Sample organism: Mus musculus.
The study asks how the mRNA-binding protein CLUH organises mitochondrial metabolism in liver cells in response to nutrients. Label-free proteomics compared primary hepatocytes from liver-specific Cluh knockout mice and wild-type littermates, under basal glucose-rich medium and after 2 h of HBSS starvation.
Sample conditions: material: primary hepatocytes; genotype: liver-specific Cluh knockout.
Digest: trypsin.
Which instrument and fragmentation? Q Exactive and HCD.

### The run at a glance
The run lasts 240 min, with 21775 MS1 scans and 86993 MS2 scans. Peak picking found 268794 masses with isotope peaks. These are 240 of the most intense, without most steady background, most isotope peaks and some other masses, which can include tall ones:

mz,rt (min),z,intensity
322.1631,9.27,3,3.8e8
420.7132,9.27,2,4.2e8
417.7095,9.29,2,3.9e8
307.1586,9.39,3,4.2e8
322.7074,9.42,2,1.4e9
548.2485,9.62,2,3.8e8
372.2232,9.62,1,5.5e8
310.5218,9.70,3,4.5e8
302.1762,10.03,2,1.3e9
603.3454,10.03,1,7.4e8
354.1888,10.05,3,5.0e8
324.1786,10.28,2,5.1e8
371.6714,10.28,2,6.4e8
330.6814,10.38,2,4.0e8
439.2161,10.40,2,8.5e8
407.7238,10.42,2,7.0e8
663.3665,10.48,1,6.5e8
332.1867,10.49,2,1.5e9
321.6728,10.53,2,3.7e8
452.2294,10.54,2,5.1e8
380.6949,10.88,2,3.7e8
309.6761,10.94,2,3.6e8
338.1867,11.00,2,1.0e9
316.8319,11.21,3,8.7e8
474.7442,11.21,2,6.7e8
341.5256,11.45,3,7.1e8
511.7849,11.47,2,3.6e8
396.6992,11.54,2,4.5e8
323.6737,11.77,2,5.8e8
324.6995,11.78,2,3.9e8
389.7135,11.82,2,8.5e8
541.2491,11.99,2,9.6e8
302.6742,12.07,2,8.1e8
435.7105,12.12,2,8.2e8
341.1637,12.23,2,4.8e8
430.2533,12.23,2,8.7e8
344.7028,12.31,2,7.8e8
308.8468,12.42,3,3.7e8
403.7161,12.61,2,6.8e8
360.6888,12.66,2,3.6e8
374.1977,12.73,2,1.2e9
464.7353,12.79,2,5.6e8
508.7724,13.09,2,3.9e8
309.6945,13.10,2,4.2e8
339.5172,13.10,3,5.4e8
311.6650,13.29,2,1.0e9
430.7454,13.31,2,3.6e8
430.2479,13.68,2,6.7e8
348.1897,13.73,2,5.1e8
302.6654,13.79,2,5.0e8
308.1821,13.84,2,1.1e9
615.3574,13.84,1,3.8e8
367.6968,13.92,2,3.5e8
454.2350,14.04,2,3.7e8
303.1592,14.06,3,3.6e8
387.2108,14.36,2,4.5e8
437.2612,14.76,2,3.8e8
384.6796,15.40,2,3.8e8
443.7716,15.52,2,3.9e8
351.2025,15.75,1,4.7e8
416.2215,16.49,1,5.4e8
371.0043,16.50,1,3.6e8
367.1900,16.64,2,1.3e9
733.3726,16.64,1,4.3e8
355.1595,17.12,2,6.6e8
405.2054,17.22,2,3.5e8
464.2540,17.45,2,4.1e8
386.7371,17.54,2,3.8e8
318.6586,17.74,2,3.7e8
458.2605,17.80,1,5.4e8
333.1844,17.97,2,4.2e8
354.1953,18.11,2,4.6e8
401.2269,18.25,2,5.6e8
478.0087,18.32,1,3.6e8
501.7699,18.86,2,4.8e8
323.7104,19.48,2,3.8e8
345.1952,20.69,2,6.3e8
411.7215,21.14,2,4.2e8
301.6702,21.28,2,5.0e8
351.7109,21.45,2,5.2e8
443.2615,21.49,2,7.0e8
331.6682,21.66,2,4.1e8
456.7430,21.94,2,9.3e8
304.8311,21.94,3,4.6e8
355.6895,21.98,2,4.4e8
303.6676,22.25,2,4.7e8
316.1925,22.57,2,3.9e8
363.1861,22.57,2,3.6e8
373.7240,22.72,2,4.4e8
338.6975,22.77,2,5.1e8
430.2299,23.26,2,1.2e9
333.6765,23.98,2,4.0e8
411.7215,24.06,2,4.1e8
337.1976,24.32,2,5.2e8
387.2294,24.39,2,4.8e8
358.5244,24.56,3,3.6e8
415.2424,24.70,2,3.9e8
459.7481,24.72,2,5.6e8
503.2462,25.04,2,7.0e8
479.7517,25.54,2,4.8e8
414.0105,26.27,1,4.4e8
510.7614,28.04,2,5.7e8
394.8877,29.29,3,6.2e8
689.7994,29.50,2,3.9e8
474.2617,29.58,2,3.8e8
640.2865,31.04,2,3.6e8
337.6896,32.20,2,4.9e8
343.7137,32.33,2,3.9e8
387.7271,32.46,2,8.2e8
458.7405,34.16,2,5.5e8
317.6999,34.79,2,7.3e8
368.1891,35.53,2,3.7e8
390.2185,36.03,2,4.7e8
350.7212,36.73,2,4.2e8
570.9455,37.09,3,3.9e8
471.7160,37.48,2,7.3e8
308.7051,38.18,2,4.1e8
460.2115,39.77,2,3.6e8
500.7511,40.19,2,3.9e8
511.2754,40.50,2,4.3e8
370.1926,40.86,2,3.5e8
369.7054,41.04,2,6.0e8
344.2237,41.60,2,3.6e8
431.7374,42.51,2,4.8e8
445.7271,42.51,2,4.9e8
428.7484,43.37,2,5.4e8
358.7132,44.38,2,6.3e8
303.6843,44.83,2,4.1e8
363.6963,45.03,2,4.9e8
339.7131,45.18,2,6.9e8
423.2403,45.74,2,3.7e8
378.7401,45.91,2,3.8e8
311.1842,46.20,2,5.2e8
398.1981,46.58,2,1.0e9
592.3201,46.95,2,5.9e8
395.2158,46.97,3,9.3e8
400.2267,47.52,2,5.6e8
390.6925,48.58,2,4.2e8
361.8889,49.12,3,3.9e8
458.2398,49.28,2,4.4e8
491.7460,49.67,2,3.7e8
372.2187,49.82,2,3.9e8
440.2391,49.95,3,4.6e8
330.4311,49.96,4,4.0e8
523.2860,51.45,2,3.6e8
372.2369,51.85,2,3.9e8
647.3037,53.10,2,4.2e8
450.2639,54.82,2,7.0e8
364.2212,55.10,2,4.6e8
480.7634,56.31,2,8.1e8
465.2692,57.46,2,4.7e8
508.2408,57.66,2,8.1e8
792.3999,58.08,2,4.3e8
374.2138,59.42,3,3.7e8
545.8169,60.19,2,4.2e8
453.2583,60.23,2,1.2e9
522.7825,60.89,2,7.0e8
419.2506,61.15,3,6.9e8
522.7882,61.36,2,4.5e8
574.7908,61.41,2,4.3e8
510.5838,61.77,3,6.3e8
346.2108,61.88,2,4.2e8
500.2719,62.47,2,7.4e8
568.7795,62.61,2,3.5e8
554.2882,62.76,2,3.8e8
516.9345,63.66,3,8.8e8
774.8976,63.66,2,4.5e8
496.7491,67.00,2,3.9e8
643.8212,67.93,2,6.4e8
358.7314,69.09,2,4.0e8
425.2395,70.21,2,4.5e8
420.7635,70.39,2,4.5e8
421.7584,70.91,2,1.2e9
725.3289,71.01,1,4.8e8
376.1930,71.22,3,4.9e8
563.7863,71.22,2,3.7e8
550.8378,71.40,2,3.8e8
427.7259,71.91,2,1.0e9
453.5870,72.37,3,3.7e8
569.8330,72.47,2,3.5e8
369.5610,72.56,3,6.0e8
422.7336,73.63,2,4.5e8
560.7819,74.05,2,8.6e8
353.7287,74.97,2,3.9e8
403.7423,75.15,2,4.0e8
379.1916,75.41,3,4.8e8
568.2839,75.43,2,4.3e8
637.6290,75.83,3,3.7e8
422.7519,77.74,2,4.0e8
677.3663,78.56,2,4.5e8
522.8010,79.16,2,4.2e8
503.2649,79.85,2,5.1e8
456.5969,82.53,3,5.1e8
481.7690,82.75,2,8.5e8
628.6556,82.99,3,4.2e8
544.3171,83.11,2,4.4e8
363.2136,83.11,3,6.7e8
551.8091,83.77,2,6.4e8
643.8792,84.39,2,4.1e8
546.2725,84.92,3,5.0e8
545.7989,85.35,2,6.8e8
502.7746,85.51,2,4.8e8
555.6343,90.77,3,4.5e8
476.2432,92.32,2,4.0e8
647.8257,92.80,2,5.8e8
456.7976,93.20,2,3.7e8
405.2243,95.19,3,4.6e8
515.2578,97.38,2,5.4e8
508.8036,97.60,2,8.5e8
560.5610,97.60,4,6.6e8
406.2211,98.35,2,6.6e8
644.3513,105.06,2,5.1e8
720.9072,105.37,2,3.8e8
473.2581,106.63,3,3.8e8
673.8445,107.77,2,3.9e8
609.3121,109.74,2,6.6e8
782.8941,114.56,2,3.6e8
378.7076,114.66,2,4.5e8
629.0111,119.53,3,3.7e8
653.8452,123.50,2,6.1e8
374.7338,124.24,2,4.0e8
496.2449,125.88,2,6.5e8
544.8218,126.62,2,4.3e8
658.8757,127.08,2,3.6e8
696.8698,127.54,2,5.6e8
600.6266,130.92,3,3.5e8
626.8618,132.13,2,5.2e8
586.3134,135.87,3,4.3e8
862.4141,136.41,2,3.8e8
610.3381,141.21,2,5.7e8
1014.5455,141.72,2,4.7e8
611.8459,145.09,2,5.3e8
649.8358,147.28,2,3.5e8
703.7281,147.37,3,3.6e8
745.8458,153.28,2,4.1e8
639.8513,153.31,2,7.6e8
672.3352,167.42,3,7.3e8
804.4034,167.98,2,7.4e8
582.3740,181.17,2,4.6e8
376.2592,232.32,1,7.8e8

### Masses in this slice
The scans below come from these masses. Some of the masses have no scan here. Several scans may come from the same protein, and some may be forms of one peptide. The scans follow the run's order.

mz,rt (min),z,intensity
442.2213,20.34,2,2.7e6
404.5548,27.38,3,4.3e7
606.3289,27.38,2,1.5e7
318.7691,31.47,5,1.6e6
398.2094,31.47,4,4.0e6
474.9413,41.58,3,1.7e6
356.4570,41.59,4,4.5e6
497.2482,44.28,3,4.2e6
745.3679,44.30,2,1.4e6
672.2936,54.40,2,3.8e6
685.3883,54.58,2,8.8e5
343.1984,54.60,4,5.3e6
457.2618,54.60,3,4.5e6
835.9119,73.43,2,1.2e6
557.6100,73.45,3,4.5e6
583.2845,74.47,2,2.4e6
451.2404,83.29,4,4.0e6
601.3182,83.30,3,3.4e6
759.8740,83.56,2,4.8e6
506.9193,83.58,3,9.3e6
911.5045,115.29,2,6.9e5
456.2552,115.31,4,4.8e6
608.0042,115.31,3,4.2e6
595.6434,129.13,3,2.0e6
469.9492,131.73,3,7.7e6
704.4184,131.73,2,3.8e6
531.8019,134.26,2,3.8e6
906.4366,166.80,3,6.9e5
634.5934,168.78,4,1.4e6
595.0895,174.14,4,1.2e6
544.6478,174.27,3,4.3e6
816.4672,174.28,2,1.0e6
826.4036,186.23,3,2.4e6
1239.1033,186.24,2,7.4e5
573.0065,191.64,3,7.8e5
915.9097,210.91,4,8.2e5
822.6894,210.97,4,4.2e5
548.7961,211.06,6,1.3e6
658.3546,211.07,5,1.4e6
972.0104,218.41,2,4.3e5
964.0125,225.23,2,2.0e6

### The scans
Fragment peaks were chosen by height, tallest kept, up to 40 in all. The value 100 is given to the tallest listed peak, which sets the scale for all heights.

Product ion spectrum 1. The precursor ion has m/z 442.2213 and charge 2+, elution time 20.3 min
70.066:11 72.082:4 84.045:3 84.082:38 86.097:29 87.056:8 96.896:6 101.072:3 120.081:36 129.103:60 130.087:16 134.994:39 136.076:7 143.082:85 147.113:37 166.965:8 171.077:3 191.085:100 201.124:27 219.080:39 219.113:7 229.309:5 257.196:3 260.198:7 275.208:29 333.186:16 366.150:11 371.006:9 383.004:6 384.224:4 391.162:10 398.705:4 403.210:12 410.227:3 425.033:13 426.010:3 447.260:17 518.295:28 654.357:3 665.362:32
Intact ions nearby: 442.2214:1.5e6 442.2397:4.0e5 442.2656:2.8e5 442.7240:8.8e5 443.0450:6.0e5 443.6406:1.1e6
Putative peptide: SMFAGDKK
Confidence: 0.99
Source protein: ERO1-like protein beta (Ero1b, Q8R2E9)
Annotated peaks: 147.113 (y1), 275.208 (y2), 447.260 (y4), 518.295 (y5), 665.362 (y6), 333.186 (y6 2+), 398.705 (y7 2+), 219.080 (b2), 366.150 (b3), 129.103 (y1-H2O), 130.087 (y1-NH3), 257.196 (y2-H2O), 191.085 (a2), 219.113 (FA internal), 391.162 (FAGD internal), 84.082 (immonium K-NH3), 120.081 (immonium F)

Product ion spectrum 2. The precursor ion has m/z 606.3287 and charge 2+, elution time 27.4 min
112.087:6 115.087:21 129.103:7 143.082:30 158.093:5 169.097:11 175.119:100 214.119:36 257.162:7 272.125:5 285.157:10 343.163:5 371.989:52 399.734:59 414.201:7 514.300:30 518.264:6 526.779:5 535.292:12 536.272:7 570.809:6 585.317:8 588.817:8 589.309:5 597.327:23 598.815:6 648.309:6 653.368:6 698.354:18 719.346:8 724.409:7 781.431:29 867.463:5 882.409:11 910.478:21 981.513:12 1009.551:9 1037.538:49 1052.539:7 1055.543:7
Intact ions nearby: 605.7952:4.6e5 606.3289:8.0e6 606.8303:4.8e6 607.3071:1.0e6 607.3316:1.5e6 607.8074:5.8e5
Putative peptide: AAAAEGARPLER
Confidence: 0.99
Source protein: Mannosyl-oligosaccharide glucosidase (Mogs, Q80UM7)
Annotated peaks: 175.119 (y1), 514.300 (y4), 399.734 (y7 2+), 535.292 (y10 2+), 570.809 (y11 2+), 143.082 (b2), 214.119 (b3), 285.157 (b4), 414.201 (b5), 698.354 (b8), 1037.538 (b11), 158.093 (y1-NH3), 653.368 (y5-NH3), 724.409 (y6-NH3), 781.431 (y7-NH3), 910.478 (y8-NH3), 981.513 (y9-NH3), 526.779 (y10-NH3 2+), 115.087 (a2), 257.162 (a4), 1009.551 (a11), 597.327 (p-H2O 2+), 272.125 (AAE internal), 343.163 (AAAE internal), 112.087 (immonium R-NH3)

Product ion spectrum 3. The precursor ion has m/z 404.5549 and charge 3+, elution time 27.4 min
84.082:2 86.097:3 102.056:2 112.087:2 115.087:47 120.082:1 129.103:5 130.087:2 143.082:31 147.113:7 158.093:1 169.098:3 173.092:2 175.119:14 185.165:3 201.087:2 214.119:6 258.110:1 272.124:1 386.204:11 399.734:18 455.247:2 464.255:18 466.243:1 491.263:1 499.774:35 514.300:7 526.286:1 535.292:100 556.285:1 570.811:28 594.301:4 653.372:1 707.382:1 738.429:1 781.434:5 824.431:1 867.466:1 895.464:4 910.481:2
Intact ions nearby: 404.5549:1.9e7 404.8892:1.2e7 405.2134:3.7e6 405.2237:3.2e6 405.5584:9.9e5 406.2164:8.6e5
Same neutral mass as scan 2, in a different charge state and at about the same time. Recurring here: that scan's b2, b3, y1, y4, y7 2+, y10 2+ and y11 2+.
Putative peptide: AAAAEGARPLER
Confidence: 0.99
Source protein: Mannosyl-oligosaccharide glucosidase (Mogs, Q80UM7)
Annotated peaks: 175.119 (y1), 514.300 (y4), 399.734 (y7 2+), 464.255 (y8 2+), 499.774 (y9 2+), 535.292 (y10 2+), 570.811 (y11 2+), 143.082 (b2), 214.119 (b3), 158.093 (y1-NH3), 653.372 (y5-NH3), 781.434 (y7-NH3), 910.481 (y8-NH3), 455.247 (y8-H2O 2+), 491.263 (y9-NH3 2+), 526.286 (y10-H2O 2+), 115.087 (a2), 173.092 (AE-CO internal), 201.087 (AE internal), 258.110 (AEG internal), 272.124 (AAE internal), 86.097 (immonium L/I), 102.056 (immonium E), 112.087 (immonium R-NH3)

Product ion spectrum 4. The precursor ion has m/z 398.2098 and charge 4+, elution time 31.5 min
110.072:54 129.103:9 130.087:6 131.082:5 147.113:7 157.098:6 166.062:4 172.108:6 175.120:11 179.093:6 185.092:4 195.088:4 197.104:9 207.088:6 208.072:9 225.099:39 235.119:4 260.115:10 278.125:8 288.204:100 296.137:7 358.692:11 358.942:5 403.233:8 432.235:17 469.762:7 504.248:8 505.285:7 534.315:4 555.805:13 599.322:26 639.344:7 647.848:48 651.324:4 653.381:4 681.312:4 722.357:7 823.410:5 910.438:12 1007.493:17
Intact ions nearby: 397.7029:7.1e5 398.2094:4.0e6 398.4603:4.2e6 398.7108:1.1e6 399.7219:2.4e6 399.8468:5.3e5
Putative peptide: ASHPSTAERHLDLR
Confidence: 0.99
Source protein: Mannosyl-oligosaccharide glucosidase (Mogs, Q80UM7)
Annotated peaks: 175.120 (y1), 288.204 (y2), 403.233 (y3), 653.381 (y5), 469.762 (y7 2+), 505.285 (y8 2+), 555.805 (y9 2+), 599.322 (y10 2+), 647.848 (y11 2+), 432.235 (y11 3+), 358.692 (y12 4+), 296.137 (b3), 278.125 (b3-H2O), 131.082 (a2), 157.098 (PS-CO internal), 185.092 (PS internal), 197.104 (SH-CO internal), 207.088 (SH-H2O internal), 225.099 (SH internal), 235.119 (HP internal), 110.072 (immonium H), 358.942 (y12 4+ isotope)

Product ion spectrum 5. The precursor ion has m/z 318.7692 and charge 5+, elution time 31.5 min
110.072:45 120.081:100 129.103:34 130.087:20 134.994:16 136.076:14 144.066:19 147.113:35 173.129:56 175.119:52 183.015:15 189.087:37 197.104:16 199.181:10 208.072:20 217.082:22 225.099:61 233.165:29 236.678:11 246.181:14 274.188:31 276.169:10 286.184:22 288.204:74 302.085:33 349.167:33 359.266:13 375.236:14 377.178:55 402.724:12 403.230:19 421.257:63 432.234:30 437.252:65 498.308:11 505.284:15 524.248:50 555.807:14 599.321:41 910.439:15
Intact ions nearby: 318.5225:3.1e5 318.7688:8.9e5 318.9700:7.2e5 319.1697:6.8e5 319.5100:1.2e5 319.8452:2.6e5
The same neutral mass as scan 4, in a different charge state and at about the same time. Shared peaks include scan 4's y1, y2, y3, y8 2+, y9 2+, y10 2+ and y11 3+.
Putative peptide: ASHPSTAERHLDLR
Confidence: 0.99
Source protein: Mannosyl-oligosaccharide glucosidase (Mogs, Q80UM7)
Annotated peaks: 175.119 (y1), 288.204 (y2), 403.230 (y3), 505.284 (y8 2+), 555.807 (y9 2+), 599.321 (y10 2+), 432.234 (y11 3+), 498.308 (y4-H2O), 110.072 (immonium H)

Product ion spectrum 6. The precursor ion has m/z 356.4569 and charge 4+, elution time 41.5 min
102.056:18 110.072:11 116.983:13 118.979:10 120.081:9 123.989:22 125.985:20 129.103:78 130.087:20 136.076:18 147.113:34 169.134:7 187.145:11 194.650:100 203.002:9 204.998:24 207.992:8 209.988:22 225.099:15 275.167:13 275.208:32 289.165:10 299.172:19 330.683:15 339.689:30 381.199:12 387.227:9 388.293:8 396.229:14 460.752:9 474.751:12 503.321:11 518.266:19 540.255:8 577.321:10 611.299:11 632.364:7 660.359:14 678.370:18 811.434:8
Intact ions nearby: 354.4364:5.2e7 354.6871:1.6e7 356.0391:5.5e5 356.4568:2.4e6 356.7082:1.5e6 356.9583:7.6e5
Putative peptide: SHRPVTLEDLKK
Confidence: 0.99
Source protein: Cytochrome P450 4V2 (Cyp4v2, Q9DBW0)
Annotated peaks: 147.113 (y1), 275.208 (y2), 388.293 (y3), 194.650 (y3 2+), 503.321 (y4), 632.364 (y5), 225.099 (b2), 381.199 (b3), 577.321 (b5), 289.165 (b5 2+), 678.370 (b6), 339.689 (b6 2+), 396.229 (b7 2+), 460.752 (b8 2+), 518.266 (b9 2+), 129.103 (y1-H2O), 130.087 (y1-NH3), 660.359 (b6-H2O), 330.683 (b6-H2O 2+), 387.227 (b7-H2O 2+), 102.056 (immonium E), 110.072 (immonium H)

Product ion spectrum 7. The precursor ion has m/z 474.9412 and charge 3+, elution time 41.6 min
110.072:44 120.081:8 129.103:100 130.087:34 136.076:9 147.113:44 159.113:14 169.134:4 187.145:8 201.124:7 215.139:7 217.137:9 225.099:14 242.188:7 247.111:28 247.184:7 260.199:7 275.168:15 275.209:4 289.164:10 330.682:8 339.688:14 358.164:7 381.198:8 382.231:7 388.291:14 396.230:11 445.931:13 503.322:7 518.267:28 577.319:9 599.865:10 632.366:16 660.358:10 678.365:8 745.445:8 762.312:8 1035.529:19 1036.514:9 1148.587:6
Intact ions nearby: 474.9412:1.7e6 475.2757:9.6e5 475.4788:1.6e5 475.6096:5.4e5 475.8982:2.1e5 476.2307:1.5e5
The same neutral mass as scan 6, at another charge and at about the same time. Shared peaks include scan 6's b6 2+, b7 2+, b9 2+, y1, y2, y3, y4 and y5.
Putative peptide: SHRPVTLEDLKK
Confidence: 0.99
Source protein: Cytochrome P450 4V2 (Cyp4v2, Q9DBW0)
Annotated peaks: 147.113 (y1), 275.209 (y2), 388.291 (y3), 503.322 (y4), 632.366 (y5), 745.445 (y6), 599.865 (y10 2+), 445.931 (y11 3+), 225.099 (b2), 381.198 (b3), 577.319 (b5), 289.164 (b5 2+), 678.365 (b6), 339.688 (b6 2+), 396.230 (b7 2+), 1035.529 (b9), 518.267 (b9 2+), 1148.587 (b10), 129.103 (y1-H2O), 130.087 (y1-NH3), 660.358 (b6-H2O), 330.682 (b6-H2O 2+), 187.145 (TL-CO internal), 201.124 (VT internal), 215.139 (TL internal), 242.188 (LK internal), 358.164 (LED internal), 110.072 (immonium H)

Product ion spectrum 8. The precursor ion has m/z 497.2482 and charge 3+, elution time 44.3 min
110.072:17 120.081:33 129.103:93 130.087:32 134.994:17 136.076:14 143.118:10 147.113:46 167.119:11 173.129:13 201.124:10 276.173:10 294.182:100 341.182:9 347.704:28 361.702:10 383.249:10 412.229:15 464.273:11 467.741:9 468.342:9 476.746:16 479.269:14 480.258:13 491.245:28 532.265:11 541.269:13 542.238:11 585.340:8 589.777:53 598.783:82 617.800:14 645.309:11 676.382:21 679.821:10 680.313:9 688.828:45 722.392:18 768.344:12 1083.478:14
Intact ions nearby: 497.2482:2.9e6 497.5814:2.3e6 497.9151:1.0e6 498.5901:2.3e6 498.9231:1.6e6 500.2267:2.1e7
Putative peptide: LSVREHTEEDFK
Confidence: 0.99
Source protein: Large ribosomal subunit protein mL48 (Mrpl48, Q8JZS9)
Annotated peaks: 147.113 (y1), 294.182 (y2), 768.344 (y6), 645.309 (y10 2+), 688.828 (y11 2+), 201.124 (b2), 585.340 (b5), 722.392 (b6), 361.702 (b6 2+), 412.229 (b7 2+), 476.746 (b8 2+), 541.269 (b9 2+), 598.783 (b10 2+), 129.103 (y1-H2O), 130.087 (y1-NH3), 276.173 (y2-H2O), 679.821 (y11-H2O 2+), 680.313 (y11-NH3 2+), 467.741 (b8-H2O 2+), 532.265 (b9-H2O 2+), 589.777 (b10-H2O 2+), 173.129 (a2), 491.245 (p-H2O 3+), 110.072 (immonium H), 120.081 (immonium F)

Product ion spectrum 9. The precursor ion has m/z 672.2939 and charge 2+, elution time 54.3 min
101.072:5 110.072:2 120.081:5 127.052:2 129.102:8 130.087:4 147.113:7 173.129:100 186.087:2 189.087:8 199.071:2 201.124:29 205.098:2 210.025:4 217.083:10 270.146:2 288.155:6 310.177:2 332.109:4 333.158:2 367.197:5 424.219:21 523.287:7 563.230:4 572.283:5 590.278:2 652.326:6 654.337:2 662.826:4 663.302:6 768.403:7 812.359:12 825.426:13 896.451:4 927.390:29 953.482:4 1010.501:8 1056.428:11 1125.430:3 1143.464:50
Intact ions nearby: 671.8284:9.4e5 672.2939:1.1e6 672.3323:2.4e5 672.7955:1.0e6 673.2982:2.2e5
Putative peptide: SLSEDC[+57.0215]EVGGYK
Confidence: 0.99
Source protein: Cytochrome P450 4V2 (Cyp4v2, Q9DBW0)
Annotated peaks: 147.113 (y1), 310.177 (y2), 367.197 (y3), 424.219 (y4), 523.287 (y5), 652.326 (y6), 812.359 (y7), 927.390 (y8), 1056.428 (y9), 1143.464 (y10), 201.124 (b2), 288.155 (b3), 129.102 (y1-H2O), 130.087 (y1-NH3), 563.230 (y10-H2O 2+), 270.146 (b3-H2O), 173.129 (a2), 189.087 (SE-CO internal), 199.071 (SE-H2O internal), 217.083 (SE internal), 332.109 (SED internal)

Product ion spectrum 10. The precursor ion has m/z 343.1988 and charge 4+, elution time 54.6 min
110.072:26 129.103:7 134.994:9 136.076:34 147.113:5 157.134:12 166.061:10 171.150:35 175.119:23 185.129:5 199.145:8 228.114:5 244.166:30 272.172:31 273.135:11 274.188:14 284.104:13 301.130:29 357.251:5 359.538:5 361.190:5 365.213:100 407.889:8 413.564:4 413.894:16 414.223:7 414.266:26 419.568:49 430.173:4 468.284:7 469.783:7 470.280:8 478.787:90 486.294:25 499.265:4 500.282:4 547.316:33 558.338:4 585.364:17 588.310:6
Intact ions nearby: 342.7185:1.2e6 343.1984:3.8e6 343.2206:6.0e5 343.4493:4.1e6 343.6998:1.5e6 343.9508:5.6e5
Putative peptide: LYHELRANVVR
Confidence: 0.99
Source protein: Mannosyl-oligosaccharide glucosidase (Mogs, Q80UM7)
Annotated peaks: 175.119 (y1), 274.188 (y2), 558.338 (y5), 414.266 (y7 2+), 478.787 (y8 2+), 547.316 (y9 2+), 365.213 (y9 3+), 419.568 (y10 3+), 499.265 (b8 2+), 469.783 (y8-H2O 2+), 171.150 (VV-CO internal), 199.145 (VV internal), 273.135 (YH-CO internal), 301.130 (YH internal), 430.173 (YHE internal), 110.072 (immonium H), 136.076 (immonium Y), 470.280 (y8-H2O 2+ isotope)

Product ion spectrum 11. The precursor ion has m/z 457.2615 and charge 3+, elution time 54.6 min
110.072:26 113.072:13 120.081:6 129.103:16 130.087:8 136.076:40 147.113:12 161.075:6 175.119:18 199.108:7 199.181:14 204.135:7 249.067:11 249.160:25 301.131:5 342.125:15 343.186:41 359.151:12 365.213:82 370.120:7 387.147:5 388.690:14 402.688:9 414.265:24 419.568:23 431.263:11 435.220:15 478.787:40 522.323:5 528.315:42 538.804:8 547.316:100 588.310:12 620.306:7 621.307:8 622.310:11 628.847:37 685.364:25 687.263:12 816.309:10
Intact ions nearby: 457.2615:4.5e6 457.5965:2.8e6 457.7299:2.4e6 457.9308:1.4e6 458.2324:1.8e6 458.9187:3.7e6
Same neutral mass as scan 10, in a different charge state and at about the same time. Recurring here: scan 10's y1, y7 2+, y8 2+, y9 2+, y9 3+ and y10 3+.
Putative peptide: LYHELRANVVR
Confidence: 0.99
Source protein: Mannosyl-oligosaccharide glucosidase (Mogs, Q80UM7)
Annotated peaks: 175.119 (y1), 414.265 (y7 2+), 478.787 (y8 2+), 547.316 (y9 2+), 365.213 (y9 3+), 628.847 (y10 2+), 419.568 (y10 3+), 538.804 (y9-NH3 2+), 249.160 (a2), 301.131 (YH internal), 110.072 (immonium H), 136.076 (immonium Y)

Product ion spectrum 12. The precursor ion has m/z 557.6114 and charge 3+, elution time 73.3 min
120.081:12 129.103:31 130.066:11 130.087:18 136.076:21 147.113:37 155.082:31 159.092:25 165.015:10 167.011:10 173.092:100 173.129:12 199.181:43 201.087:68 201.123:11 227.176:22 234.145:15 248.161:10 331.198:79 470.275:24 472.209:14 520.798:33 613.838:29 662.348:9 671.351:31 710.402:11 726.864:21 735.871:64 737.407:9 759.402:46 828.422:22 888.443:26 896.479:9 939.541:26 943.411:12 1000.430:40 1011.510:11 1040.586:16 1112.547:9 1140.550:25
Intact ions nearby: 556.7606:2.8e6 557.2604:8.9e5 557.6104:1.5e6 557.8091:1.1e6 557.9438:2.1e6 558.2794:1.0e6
Putative peptide: AEEDWTGAGRGPIPSK
Confidence: 0.99
Source protein: Cytochrome P450 4V2 (Cyp4v2, Q9DBW0)
Annotated peaks: 147.113 (y1), 234.145 (y2), 331.198 (y3), 939.541 (y10), 470.275 (y10 2+), 1040.586 (y11), 520.798 (y11 2+), 613.838 (y12 2+), 671.351 (y13 2+), 735.871 (y14 2+), 201.087 (b2), 129.103 (y1-H2O), 130.087 (y1-NH3), 662.348 (y13-H2O 2+), 726.864 (y14-H2O 2+), 173.092 (a2), 155.082 (GP internal), 159.092 (immonium W)

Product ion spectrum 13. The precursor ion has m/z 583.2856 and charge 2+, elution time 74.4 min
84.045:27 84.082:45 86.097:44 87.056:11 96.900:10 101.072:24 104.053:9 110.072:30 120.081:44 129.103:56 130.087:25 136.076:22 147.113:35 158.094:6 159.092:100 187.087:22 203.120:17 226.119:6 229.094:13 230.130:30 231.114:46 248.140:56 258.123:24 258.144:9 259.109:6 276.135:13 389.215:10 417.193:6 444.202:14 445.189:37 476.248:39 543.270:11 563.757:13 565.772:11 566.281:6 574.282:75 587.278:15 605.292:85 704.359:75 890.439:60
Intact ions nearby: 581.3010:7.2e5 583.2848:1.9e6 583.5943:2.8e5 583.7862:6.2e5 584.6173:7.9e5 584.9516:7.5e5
Putative peptide: QFWVESNQK
Confidence: 0.99
Source protein: Cytochrome P450 4V2 (Cyp4v2, Q9DBW0)
Annotated peaks: 147.113 (y1), 389.215 (y3), 476.248 (y4), 605.292 (y5), 704.359 (y6), 890.439 (y7), 276.135 (b2), 129.103 (y1-H2O), 130.087 (y1-NH3), 258.144 (y2-NH3), 587.278 (y5-H2O), 258.123 (b2-H2O), 259.109 (b2-NH3), 444.202 (b3-H2O), 445.189 (b3-NH3), 543.270 (b4-H2O), 101.072 (a1), 248.140 (a2), 574.282 (p-H2O 2+), 84.045 (immonium E-H2O), 84.082 (immonium K-NH3), 87.056 (immonium N), 120.081 (immonium F), 159.092 (immonium W)

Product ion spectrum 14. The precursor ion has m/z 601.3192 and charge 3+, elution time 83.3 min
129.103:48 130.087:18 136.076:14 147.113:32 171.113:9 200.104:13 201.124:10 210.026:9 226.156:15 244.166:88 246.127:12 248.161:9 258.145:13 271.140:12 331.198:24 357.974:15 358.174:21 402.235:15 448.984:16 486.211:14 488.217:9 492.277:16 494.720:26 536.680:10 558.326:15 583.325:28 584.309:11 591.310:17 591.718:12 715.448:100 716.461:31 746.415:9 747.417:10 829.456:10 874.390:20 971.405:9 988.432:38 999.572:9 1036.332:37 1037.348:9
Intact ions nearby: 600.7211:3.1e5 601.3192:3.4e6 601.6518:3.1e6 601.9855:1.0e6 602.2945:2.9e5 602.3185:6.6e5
Putative peptide: C[+57.0215]LHTFTNNVIAERVK
Confidence: 0.90
Source protein: Cytochrome P450 4V2 (Cyp4v2, Q9DBW0)
Annotated peaks: 147.113 (y1), 715.448 (y6), 874.390 (b7), 988.432 (b8), 494.720 (b8 2+), 129.103 (y1-H2O), 130.087 (y1-NH3), 971.405 (b8-NH3), 486.211 (b8-NH3 2+), 246.127 (a2)

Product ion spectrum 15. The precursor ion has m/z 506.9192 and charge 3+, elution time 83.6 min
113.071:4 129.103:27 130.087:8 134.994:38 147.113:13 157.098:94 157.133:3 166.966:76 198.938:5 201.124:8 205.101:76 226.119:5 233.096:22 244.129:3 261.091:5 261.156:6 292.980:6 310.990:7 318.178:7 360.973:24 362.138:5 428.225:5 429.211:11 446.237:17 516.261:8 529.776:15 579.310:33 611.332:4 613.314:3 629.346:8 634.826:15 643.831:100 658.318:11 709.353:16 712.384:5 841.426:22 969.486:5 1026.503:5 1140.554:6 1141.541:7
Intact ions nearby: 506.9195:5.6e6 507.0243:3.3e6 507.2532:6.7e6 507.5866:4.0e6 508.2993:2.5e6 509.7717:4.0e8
Putative peptide: TMEVMRLPDQGNK
Confidence: 0.99
Source protein: Large ribosomal subunit protein mL48 (Mrpl48, Q8JZS9)
Annotated peaks: 147.113 (y1), 261.156 (y2), 318.178 (y3), 446.237 (y4), 658.318 (y6), 529.776 (y9 2+), 579.310 (y10 2+), 643.831 (y11 2+), 709.353 (y12 2+), 233.096 (b2), 362.138 (b3), 129.103 (y1-H2O), 130.087 (y1-NH3), 244.129 (y2-NH3), 428.225 (y4-H2O), 429.211 (y4-NH3), 634.826 (y11-H2O 2+), 205.101 (a2), 261.091 (ME internal), 516.261 (EVMR internal)

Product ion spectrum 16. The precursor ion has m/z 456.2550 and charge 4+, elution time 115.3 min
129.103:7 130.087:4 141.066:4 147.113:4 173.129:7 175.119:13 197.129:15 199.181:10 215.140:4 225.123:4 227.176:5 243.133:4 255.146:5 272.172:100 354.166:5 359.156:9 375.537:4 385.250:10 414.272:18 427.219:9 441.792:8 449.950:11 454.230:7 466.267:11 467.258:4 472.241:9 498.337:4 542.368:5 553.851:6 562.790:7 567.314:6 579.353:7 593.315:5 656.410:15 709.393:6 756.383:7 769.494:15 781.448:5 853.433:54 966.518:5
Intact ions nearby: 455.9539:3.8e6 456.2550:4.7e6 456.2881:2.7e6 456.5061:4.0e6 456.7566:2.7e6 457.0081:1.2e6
Putative peptide: GTEAIIIPYALHRDPR
Confidence: 0.90
Source protein: Cytochrome P450 4V2 (Cyp4v2, Q9DBW0)
Annotated peaks: 175.119 (y1), 272.172 (y2), 375.537 (y9 3+), 359.156 (b4), 472.241 (b5), 255.146 (y2-NH3), 141.066 (b2-H2O), 454.230 (b5-H2O), 567.314 (b6-H2O)
Probable co-eluting peptide: QLELILNKPGLK, charge 3, m/z 455.96; its peaks: 147.113 (y1), 414.272 (y4), 542.368 (y5), 656.410 (y6), 769.494 (y7)

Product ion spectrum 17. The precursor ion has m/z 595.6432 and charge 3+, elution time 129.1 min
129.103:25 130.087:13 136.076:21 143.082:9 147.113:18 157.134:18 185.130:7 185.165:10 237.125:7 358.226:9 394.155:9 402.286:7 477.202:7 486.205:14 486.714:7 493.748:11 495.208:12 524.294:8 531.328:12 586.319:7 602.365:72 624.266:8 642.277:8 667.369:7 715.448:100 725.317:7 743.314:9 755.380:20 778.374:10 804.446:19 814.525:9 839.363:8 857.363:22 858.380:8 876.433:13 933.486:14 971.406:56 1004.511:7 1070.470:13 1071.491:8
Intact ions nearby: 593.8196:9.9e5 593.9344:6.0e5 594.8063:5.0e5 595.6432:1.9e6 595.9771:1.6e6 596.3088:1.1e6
Compared with scan 14, the neutral mass is about 17.03 Da lighter. Recurring here: that scan's y1 and y6. Moved by the same mass, divided by the ion's charge: that scan's b7 to 857.363, b8 to 971.406, b8 2+ to 486.205.
Putative peptide: C[+39.9949]LHTFTNNVIAERVK
Confidence: 0.70
Source protein: Cytochrome P450 4V2 (Cyp4v2, Q9DBW0), if the peptide is right
Annotated peaks: 147.113 (y1), 402.286 (y3), 531.328 (y4), 602.365 (y5), 715.448 (y6), 358.226 (y6 2+), 814.525 (y7), 394.155 (b3), 495.208 (b4), 642.277 (b5), 743.314 (b6), 857.363 (b7), 971.406 (b8), 486.205 (b8 2+), 1070.470 (b9), 129.103 (y1-H2O), 130.087 (y1-NH3), 624.266 (b5-H2O), 725.317 (b6-H2O), 839.363 (b7-H2O), 477.202 (b8-H2O 2+), 157.134 (IA-CO internal), 185.130 (IA internal)

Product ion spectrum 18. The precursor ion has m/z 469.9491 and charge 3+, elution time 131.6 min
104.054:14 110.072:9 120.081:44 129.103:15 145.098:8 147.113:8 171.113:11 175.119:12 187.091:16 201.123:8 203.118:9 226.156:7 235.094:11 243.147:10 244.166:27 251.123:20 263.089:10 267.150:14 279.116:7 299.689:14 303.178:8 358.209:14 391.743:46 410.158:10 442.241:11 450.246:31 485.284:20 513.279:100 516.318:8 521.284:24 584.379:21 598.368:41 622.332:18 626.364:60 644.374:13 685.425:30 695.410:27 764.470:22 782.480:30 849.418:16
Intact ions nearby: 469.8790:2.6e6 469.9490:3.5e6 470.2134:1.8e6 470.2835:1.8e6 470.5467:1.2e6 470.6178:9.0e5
Putative peptide: GRDLALPTLLNPK
Confidence: 0.99
Source protein: Mannosyl-oligosaccharide glucosidase (Mogs, Q80UM7)
Annotated peaks: 147.113 (y1), 244.166 (y2), 358.209 (y3), 584.379 (y5), 685.425 (y6), 782.480 (y7), 391.743 (y7 2+), 442.241 (b4), 513.279 (b5), 626.364 (b6), 129.103 (y1-H2O), 226.156 (y2-H2O), 764.470 (y7-H2O), 485.284 (a5), 598.368 (a6)
Probable co-eluting peptide: MMFMSSATAFQR, charge 3, m/z 469.88; its peaks: 175.119 (y1), 263.089 (b2), 303.178 (y2), 410.158 (b3), 450.246 (y3), 521.284 (y4), 622.332 (y5)

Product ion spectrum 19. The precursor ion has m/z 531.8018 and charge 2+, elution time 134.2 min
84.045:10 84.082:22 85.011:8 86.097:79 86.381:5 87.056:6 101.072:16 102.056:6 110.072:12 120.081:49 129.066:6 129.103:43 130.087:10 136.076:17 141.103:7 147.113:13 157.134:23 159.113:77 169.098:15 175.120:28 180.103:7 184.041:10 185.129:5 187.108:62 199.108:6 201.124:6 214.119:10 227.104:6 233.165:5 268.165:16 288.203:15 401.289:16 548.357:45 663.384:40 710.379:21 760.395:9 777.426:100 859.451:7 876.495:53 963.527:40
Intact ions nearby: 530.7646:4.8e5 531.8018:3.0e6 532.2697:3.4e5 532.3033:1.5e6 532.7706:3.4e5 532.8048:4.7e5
Putative peptide: VSVNDFIIR
Confidence: 0.99
Source protein: Pyruvate dehydrogenase protein X component, mitochondrial (Pdhx, Q8BKZ9)
Annotated peaks: 175.120 (y1), 288.203 (y2), 401.289 (y3), 548.357 (y4), 663.384 (y5), 777.426 (y6), 876.495 (y7), 963.527 (y8), 187.108 (b2), 760.395 (y6-NH3), 169.098 (b2-H2O), 268.165 (b3-H2O), 159.113 (a2), 214.119 (VN internal), 86.097 (immonium L/I), 87.056 (immonium N), 120.081 (immonium F)

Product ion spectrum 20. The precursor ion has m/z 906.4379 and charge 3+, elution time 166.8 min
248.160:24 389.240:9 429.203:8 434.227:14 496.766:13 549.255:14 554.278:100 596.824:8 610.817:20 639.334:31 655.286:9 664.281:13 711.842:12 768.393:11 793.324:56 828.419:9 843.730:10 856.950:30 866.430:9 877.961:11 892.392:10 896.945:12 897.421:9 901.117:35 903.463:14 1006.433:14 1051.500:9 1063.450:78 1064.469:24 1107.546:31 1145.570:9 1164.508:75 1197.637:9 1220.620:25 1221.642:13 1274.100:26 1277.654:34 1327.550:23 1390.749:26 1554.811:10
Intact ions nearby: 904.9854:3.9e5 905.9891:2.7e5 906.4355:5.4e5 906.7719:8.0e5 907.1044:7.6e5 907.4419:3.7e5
Putative peptide: VAPYFERSIVDLYTGNVEDDADTK
Confidence: 0.99
Source protein: ERO1-like protein beta (Ero1b, Q8R2E9)
Annotated peaks: 248.160 (y2), 434.227 (y4), 549.255 (y5), 664.281 (y6), 793.324 (y7), 892.392 (y8), 1006.433 (y9), 1063.450 (y10), 1164.508 (y11), 1327.550 (y12), 1274.100 (y22 2+), 1277.654 (b11), 639.334 (b11 2+), 1390.749 (b12), 655.286 (y12-H2O 2+), 768.393 (b13-H2O 2+)

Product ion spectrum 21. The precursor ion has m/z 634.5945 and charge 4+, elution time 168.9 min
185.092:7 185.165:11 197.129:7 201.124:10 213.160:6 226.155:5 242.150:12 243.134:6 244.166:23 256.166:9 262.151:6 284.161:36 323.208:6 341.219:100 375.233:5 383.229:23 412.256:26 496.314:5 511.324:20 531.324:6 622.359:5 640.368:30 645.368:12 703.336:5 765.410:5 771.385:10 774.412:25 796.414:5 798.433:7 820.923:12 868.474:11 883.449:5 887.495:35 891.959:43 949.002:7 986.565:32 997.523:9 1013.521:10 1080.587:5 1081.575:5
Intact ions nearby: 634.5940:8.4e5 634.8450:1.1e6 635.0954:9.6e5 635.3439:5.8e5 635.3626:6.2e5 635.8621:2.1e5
Putative peptide: not identified

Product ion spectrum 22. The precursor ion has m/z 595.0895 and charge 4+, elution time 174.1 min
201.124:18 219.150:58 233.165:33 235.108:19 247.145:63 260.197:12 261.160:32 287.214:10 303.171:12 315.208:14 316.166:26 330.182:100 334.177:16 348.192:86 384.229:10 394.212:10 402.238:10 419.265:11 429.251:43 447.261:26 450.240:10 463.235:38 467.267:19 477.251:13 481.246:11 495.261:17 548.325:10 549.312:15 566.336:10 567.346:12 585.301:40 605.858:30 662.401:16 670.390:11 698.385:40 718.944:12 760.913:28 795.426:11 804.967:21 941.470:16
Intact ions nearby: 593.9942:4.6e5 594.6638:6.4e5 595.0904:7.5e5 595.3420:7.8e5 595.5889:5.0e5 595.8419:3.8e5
Putative peptide: REELGLAGDLILRPNNGIWIK
Confidence: 0.90
Source protein: Cytochrome P450 4V2 (Cyp4v2, Q9DBW0)
Annotated peaks: 260.197 (y2), 549.312 (y9 2+), 605.858 (y10 2+), 662.401 (y11 2+), 718.944 (y12 2+), 804.967 (y14 2+), 585.301 (b5), 698.385 (b6), 941.470 (b9), 429.251 (y3-NH3), 670.390 (a6)

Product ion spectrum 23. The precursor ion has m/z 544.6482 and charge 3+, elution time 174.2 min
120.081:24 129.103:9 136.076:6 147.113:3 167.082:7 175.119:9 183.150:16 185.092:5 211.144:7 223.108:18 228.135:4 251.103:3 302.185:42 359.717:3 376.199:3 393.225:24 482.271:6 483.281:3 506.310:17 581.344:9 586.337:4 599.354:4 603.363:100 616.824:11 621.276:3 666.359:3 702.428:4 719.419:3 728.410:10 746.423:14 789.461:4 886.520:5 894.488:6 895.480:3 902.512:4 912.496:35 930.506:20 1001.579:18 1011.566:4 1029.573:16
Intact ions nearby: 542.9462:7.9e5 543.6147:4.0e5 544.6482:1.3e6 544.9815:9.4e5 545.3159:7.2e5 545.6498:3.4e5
Putative peptide: ETLRVFPSVPLFAR
Confidence: 0.99
Source protein: Cytochrome P450 4V2 (Cyp4v2, Q9DBW0)
Annotated peaks: 175.119 (y1), 393.225 (y3), 506.310 (y4), 603.363 (y5), 302.185 (y5 2+), 702.428 (y6), 789.461 (y7), 886.520 (y8), 599.354 (b5), 746.423 (b6), 930.506 (b8), 1029.573 (b9), 376.199 (y3-NH3), 586.337 (y5-NH3), 482.271 (b4-H2O), 581.344 (b5-H2O), 728.410 (b6-H2O), 912.496 (b8-H2O), 1011.566 (b9-H2O), 902.512 (a8), 1001.579 (a9), 167.082 (PS-H2O internal), 183.150 (PL-CO internal), 185.092 (PS internal), 211.144 (PL internal), 120.081 (immonium F)

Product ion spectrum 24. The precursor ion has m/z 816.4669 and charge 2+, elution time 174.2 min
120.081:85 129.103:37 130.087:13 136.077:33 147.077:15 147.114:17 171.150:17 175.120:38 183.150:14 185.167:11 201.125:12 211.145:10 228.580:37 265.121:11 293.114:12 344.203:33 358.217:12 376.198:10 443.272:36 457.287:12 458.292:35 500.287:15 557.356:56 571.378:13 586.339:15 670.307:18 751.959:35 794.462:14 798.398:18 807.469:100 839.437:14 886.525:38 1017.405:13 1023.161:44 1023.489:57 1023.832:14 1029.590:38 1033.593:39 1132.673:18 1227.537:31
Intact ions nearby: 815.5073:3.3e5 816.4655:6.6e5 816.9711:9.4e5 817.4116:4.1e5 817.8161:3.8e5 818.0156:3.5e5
Same neutral mass as scan 23, in a different charge state and at about the same time. Shared peaks include scan 23's b9, y1 and y8.
Putative peptide: ETLRVFPSVPLFAR
Confidence: 0.90
Source protein: Cytochrome P450 4V2 (Cyp4v2, Q9DBW0)
Annotated peaks: 175.120 (y1), 886.525 (y8), 1033.593 (y9), 1132.673 (y10), 751.959 (y13 2+), 500.287 (b4), 1029.590 (b9), 376.198 (y3-NH3), 586.339 (y5-NH3), 807.469 (p-H2O 2+), 344.203 (VFP internal), 358.217 (PLF internal), 457.287 (VPLF internal), 120.081 (immonium F)

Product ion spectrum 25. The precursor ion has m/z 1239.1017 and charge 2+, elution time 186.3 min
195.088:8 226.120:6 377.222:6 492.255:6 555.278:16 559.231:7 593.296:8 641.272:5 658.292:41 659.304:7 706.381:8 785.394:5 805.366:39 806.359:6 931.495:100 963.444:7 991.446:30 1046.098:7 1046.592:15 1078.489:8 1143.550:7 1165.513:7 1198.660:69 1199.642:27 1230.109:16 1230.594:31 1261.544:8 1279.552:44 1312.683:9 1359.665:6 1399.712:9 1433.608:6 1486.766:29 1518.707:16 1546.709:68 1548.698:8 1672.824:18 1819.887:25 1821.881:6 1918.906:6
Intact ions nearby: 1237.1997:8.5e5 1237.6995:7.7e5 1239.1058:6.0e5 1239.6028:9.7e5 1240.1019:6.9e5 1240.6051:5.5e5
Putative peptide: HGSYNVFWSSNPGLPQLTDMVK
Confidence: 0.99
Source protein: Mannosyl-oligosaccharide glucosidase (Mogs, Q80UM7)
Annotated peaks: 377.222 (y3), 492.255 (y4), 593.296 (y5), 706.381 (y6), 931.495 (y8), 1198.660 (y11), 1312.683 (y12), 1399.712 (y13), 1486.766 (y14), 1672.824 (y15), 1819.887 (y16), 195.088 (b2), 559.231 (b5), 658.292 (b6), 805.366 (b7), 991.446 (b8), 1078.489 (b9), 1165.513 (b10), 1279.552 (b11), 1433.608 (b13), 1546.709 (b14), 641.272 (b6-NH3), 1261.544 (b11-H2O), 963.444 (a8), 1518.707 (a14), 1230.109 (p-H2O 2+), 1230.594 (p-NH3 2+), 226.120 (PQ internal), 555.278 (PQLTD internal)

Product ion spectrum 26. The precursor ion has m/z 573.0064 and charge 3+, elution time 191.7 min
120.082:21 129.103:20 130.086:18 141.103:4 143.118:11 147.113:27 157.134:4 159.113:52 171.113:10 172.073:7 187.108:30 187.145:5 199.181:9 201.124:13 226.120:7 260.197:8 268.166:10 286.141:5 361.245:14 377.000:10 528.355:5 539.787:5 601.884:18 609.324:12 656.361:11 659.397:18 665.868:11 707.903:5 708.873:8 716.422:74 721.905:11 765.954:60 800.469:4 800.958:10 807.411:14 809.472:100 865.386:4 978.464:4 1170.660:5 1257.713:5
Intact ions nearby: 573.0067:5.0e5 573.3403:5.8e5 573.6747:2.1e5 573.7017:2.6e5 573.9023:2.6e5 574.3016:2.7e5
Putative peptide: VSVNDFIIRAAAVTLK
Confidence: 0.99
Source protein: Pyruvate dehydrogenase protein X component, mitochondrial (Pdhx, Q8BKZ9)
Annotated peaks: 147.113 (y1), 260.197 (y2), 361.245 (y3), 528.355 (y10 2+), 601.884 (y11 2+), 659.397 (y12 2+), 716.422 (y13 2+), 765.954 (y14 2+), 809.472 (y15 2+), 187.108 (b2), 129.103 (y1-H2O), 130.086 (y1-NH3), 707.903 (y13-NH3 2+), 800.469 (y15-H2O 2+), 800.958 (y15-NH3 2+), 268.166 (b3-H2O), 159.113 (a2), 143.118 (AV-CO internal), 171.113 (AV internal), 201.124 (VT internal), 120.082 (immonium F)

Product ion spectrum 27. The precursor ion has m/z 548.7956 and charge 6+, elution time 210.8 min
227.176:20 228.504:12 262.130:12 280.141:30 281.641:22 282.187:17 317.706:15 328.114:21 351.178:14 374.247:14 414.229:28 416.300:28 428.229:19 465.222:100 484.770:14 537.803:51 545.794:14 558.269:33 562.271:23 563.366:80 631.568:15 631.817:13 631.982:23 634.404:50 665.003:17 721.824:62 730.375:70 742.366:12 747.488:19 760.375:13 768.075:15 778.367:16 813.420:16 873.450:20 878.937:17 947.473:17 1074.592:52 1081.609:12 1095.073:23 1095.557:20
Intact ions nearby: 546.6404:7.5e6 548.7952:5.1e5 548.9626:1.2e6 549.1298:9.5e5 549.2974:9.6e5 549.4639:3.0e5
Putative peptide: AAHANPPTLLLPVVHMLEGHDPDDLAFLRK
Confidence: 0.99
Source protein: Mannosyl-oligosaccharide glucosidase (Mogs, Q80UM7)
Annotated peaks: 416.300 (y3), 563.366 (y4), 282.187 (y4 2+), 634.404 (y5), 317.706 (y5 2+), 747.488 (y6), 374.247 (y6 2+), 1074.592 (y9), 537.803 (y9 2+), 813.420 (y14 2+), 878.937 (y15 2+), 947.473 (y16 2+), 631.982 (y16 3+), 665.003 (y17 3+), 1095.073 (y19 2+), 730.375 (y19 3+), 768.075 (y20 3+), 280.141 (b3), 351.178 (b4), 465.222 (b5), 562.271 (b6), 281.641 (b6 2+), 760.375 (b8), 873.450 (b9), 262.130 (b3-H2O), 742.366 (b8-H2O), 428.229 (b9-H2O 2+), 484.770 (b10-H2O 2+), 1081.609 (b11-H2O), 545.794 (p-H2O 6+), 227.176 (LL internal), 328.114 (DPD internal)

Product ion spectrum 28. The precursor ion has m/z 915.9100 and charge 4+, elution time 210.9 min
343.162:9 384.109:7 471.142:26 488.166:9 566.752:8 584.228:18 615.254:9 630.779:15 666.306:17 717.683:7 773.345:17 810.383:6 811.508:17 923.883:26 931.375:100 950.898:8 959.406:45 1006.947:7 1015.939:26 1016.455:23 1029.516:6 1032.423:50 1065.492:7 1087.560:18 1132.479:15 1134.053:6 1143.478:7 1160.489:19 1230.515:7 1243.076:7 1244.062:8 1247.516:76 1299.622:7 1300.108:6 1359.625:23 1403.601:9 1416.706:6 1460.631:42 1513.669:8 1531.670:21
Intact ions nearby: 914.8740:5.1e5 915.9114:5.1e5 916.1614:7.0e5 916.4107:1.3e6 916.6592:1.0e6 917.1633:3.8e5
Putative peptide: no reliable match

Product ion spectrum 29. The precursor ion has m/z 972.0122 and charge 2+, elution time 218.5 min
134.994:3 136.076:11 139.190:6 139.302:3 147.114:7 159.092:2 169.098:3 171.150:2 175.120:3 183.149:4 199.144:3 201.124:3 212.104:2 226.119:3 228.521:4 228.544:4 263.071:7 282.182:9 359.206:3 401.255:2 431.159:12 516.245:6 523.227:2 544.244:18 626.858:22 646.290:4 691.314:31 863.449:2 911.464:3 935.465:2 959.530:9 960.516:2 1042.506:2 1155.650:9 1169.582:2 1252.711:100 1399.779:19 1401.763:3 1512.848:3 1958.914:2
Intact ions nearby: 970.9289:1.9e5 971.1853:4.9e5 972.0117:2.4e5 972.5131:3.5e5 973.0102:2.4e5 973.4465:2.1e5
Putative peptide: M[+15.9949]DPALFPPVPLFSGVPSR
Confidence: 0.90
Source protein: Mannosyl-oligosaccharide glucosidase (Mogs, Q80UM7)
Annotated peaks: 175.120 (y1), 359.206 (y3), 959.530 (y9), 1155.650 (y11), 1252.711 (y12), 626.858 (y12 2+), 1399.779 (y13), 1512.848 (y14), 263.071 (b2), 431.159 (b4), 544.244 (b5), 691.314 (b6), 169.098 (PA internal), 282.182 (PAL internal)

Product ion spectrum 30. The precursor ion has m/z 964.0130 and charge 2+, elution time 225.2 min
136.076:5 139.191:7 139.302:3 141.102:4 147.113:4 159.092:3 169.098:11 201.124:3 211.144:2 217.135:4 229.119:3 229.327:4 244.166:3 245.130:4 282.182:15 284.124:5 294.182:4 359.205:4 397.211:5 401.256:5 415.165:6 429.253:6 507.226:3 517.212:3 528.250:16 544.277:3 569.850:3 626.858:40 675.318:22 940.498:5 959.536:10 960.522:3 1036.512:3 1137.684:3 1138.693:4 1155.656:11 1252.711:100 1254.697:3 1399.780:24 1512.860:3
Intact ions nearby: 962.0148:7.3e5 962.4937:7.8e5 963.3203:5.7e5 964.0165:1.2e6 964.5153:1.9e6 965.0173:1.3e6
Relative to scan 29, the neutral mass is about 16.00 Da lighter. Recurring here: scan 29's y3, y9, y11, y12, y12 2+, y13 and y14. Moved by the same mass: that scan's b4 to 415.165, b5 to 528.250, b6 to 675.318.
Putative peptide: MDPALFPPVPLFSGVPSR
Confidence: 0.90
Source protein: Mannosyl-oligosaccharide glucosidase (Mogs, Q80UM7)
Annotated peaks: 359.205 (y3), 959.536 (y9), 1155.656 (y11), 1252.711 (y12), 626.858 (y12 2+), 1399.780 (y13), 1512.860 (y14), 415.165 (b4), 528.250 (b5), 675.318 (b6), 141.102 (PA-CO internal), 169.098 (PA internal), 211.144 (PL internal), 217.135 (FP-CO internal), 245.130 (FP internal), 282.182 (PAL internal), 284.124 (DPA internal), 294.182 (PPV internal), 397.211 (DPAL internal), 429.253 (PALF internal)

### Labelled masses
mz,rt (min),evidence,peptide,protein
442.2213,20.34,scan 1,SMFAGDKK,Ero1b
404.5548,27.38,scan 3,AAAAEGARPLER,Mogs
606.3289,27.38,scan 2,AAAAEGARPLER,Mogs
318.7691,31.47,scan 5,ASHPSTAERHLDLR,Mogs
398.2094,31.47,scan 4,ASHPSTAERHLDLR,Mogs
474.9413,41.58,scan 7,SHRPVTLEDLKK,Cyp4v2
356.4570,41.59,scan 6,SHRPVTLEDLKK,Cyp4v2
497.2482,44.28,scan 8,LSVREHTEEDFK,Mrpl48
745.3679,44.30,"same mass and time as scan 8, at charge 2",LSVREHTEEDFK,Mrpl48
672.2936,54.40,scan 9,SLSEDC[+57.0215]EVGGYK,Cyp4v2
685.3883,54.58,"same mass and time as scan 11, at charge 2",LYHELRANVVR,Mogs
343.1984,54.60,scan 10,LYHELRANVVR,Mogs
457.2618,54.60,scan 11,LYHELRANVVR,Mogs
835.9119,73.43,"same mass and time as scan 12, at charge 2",AEEDWTGAGRGPIPSK,Cyp4v2
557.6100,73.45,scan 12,AEEDWTGAGRGPIPSK,Cyp4v2
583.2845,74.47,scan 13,QFWVESNQK,Cyp4v2
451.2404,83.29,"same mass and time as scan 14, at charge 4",C[+57.0215]LHTFTNNVIAERVK,Cyp4v2
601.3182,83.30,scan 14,C[+57.0215]LHTFTNNVIAERVK,Cyp4v2
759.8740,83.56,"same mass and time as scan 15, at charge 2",TMEVMRLPDQGNK,Mrpl48
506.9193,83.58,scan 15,TMEVMRLPDQGNK,Mrpl48
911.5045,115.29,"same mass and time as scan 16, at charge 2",GTEAIIIPYALHRDPR,Cyp4v2
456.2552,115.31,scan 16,GTEAIIIPYALHRDPR,Cyp4v2
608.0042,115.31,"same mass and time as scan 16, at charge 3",GTEAIIIPYALHRDPR,Cyp4v2
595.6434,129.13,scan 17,C[+39.9949]LHTFTNNVIAERVK (uncertain),"Cyp4v2, if the peptide is right"
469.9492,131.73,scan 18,GRDLALPTLLNPK,Mogs
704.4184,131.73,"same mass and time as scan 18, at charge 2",GRDLALPTLLNPK,Mogs
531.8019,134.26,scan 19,VSVNDFIIR,Pdhx
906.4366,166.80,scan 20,VAPYFERSIVDLYTGNVEDDADTK,Ero1b
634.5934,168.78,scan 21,unassigned,-
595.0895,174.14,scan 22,REELGLAGDLILRPNNGIWIK,Cyp4v2
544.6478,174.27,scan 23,ETLRVFPSVPLFAR,Cyp4v2
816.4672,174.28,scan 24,ETLRVFPSVPLFAR,Cyp4v2
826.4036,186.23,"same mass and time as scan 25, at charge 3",HGSYNVFWSSNPGLPQLTDMVK,Mogs
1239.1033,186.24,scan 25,HGSYNVFWSSNPGLPQLTDMVK,Mogs
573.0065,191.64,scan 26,VSVNDFIIRAAAVTLK,Pdhx
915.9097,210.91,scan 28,unassigned,-
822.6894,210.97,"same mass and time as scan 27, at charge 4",AAHANPPTLLLPVVHMLEGHDPDDLAFLRK,Mogs
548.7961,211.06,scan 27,AAHANPPTLLLPVVHMLEGHDPDDLAFLRK,Mogs
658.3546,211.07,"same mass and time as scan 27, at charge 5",AAHANPPTLLLPVVHMLEGHDPDDLAFLRK,Mogs
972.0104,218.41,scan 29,M[+15.9949]DPALFPPVPLFSGVPSR,Mogs
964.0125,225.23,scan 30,MDPALFPPVPLFSGVPSR,Mogs

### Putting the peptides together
- Scans 1 and 20: 2 peptides of ERO1-like protein beta (Ero1b, Q8R2E9). These scans cover residues 317-340 and 361-368 of its 467 residues.
- Scans 2, 3, 4, 5, 10, 11, 18, 25, 27, 29 and 30: 7 peptides of Mannosyl-oligosaccharide glucosidase (Mogs, Q80UM7). These scans cover residues 10-21, 256-277, 421-438, 504-533, 561-573, 585-598 and 780-790 of its 834 residues.
- Scans 6, 7, 9, 12, 13, 14, 16, 22, 23 and 24: 8 peptides of Cytochrome P450 4V2 (Cyp4v2, Q9DBW0). These scans cover residues 260-274, 278-293, 366-377, 387-412, 416-431 and 487-516 of its 525 residues. Scan 17 may belong here too.
- Scans 8 and 15: 2 peptides of Large ribosomal subunit protein mL48 (Mrpl48, Q8JZS9). These scans cover residues 130-142 and 183-194 of its 211 residues.
- Scans 19 and 26: 2 peptides of Pyruvate dehydrogenase protein X component, mitochondrial (Pdhx, Q8BKZ9). These scans cover residues 326-341 of its 501 residues.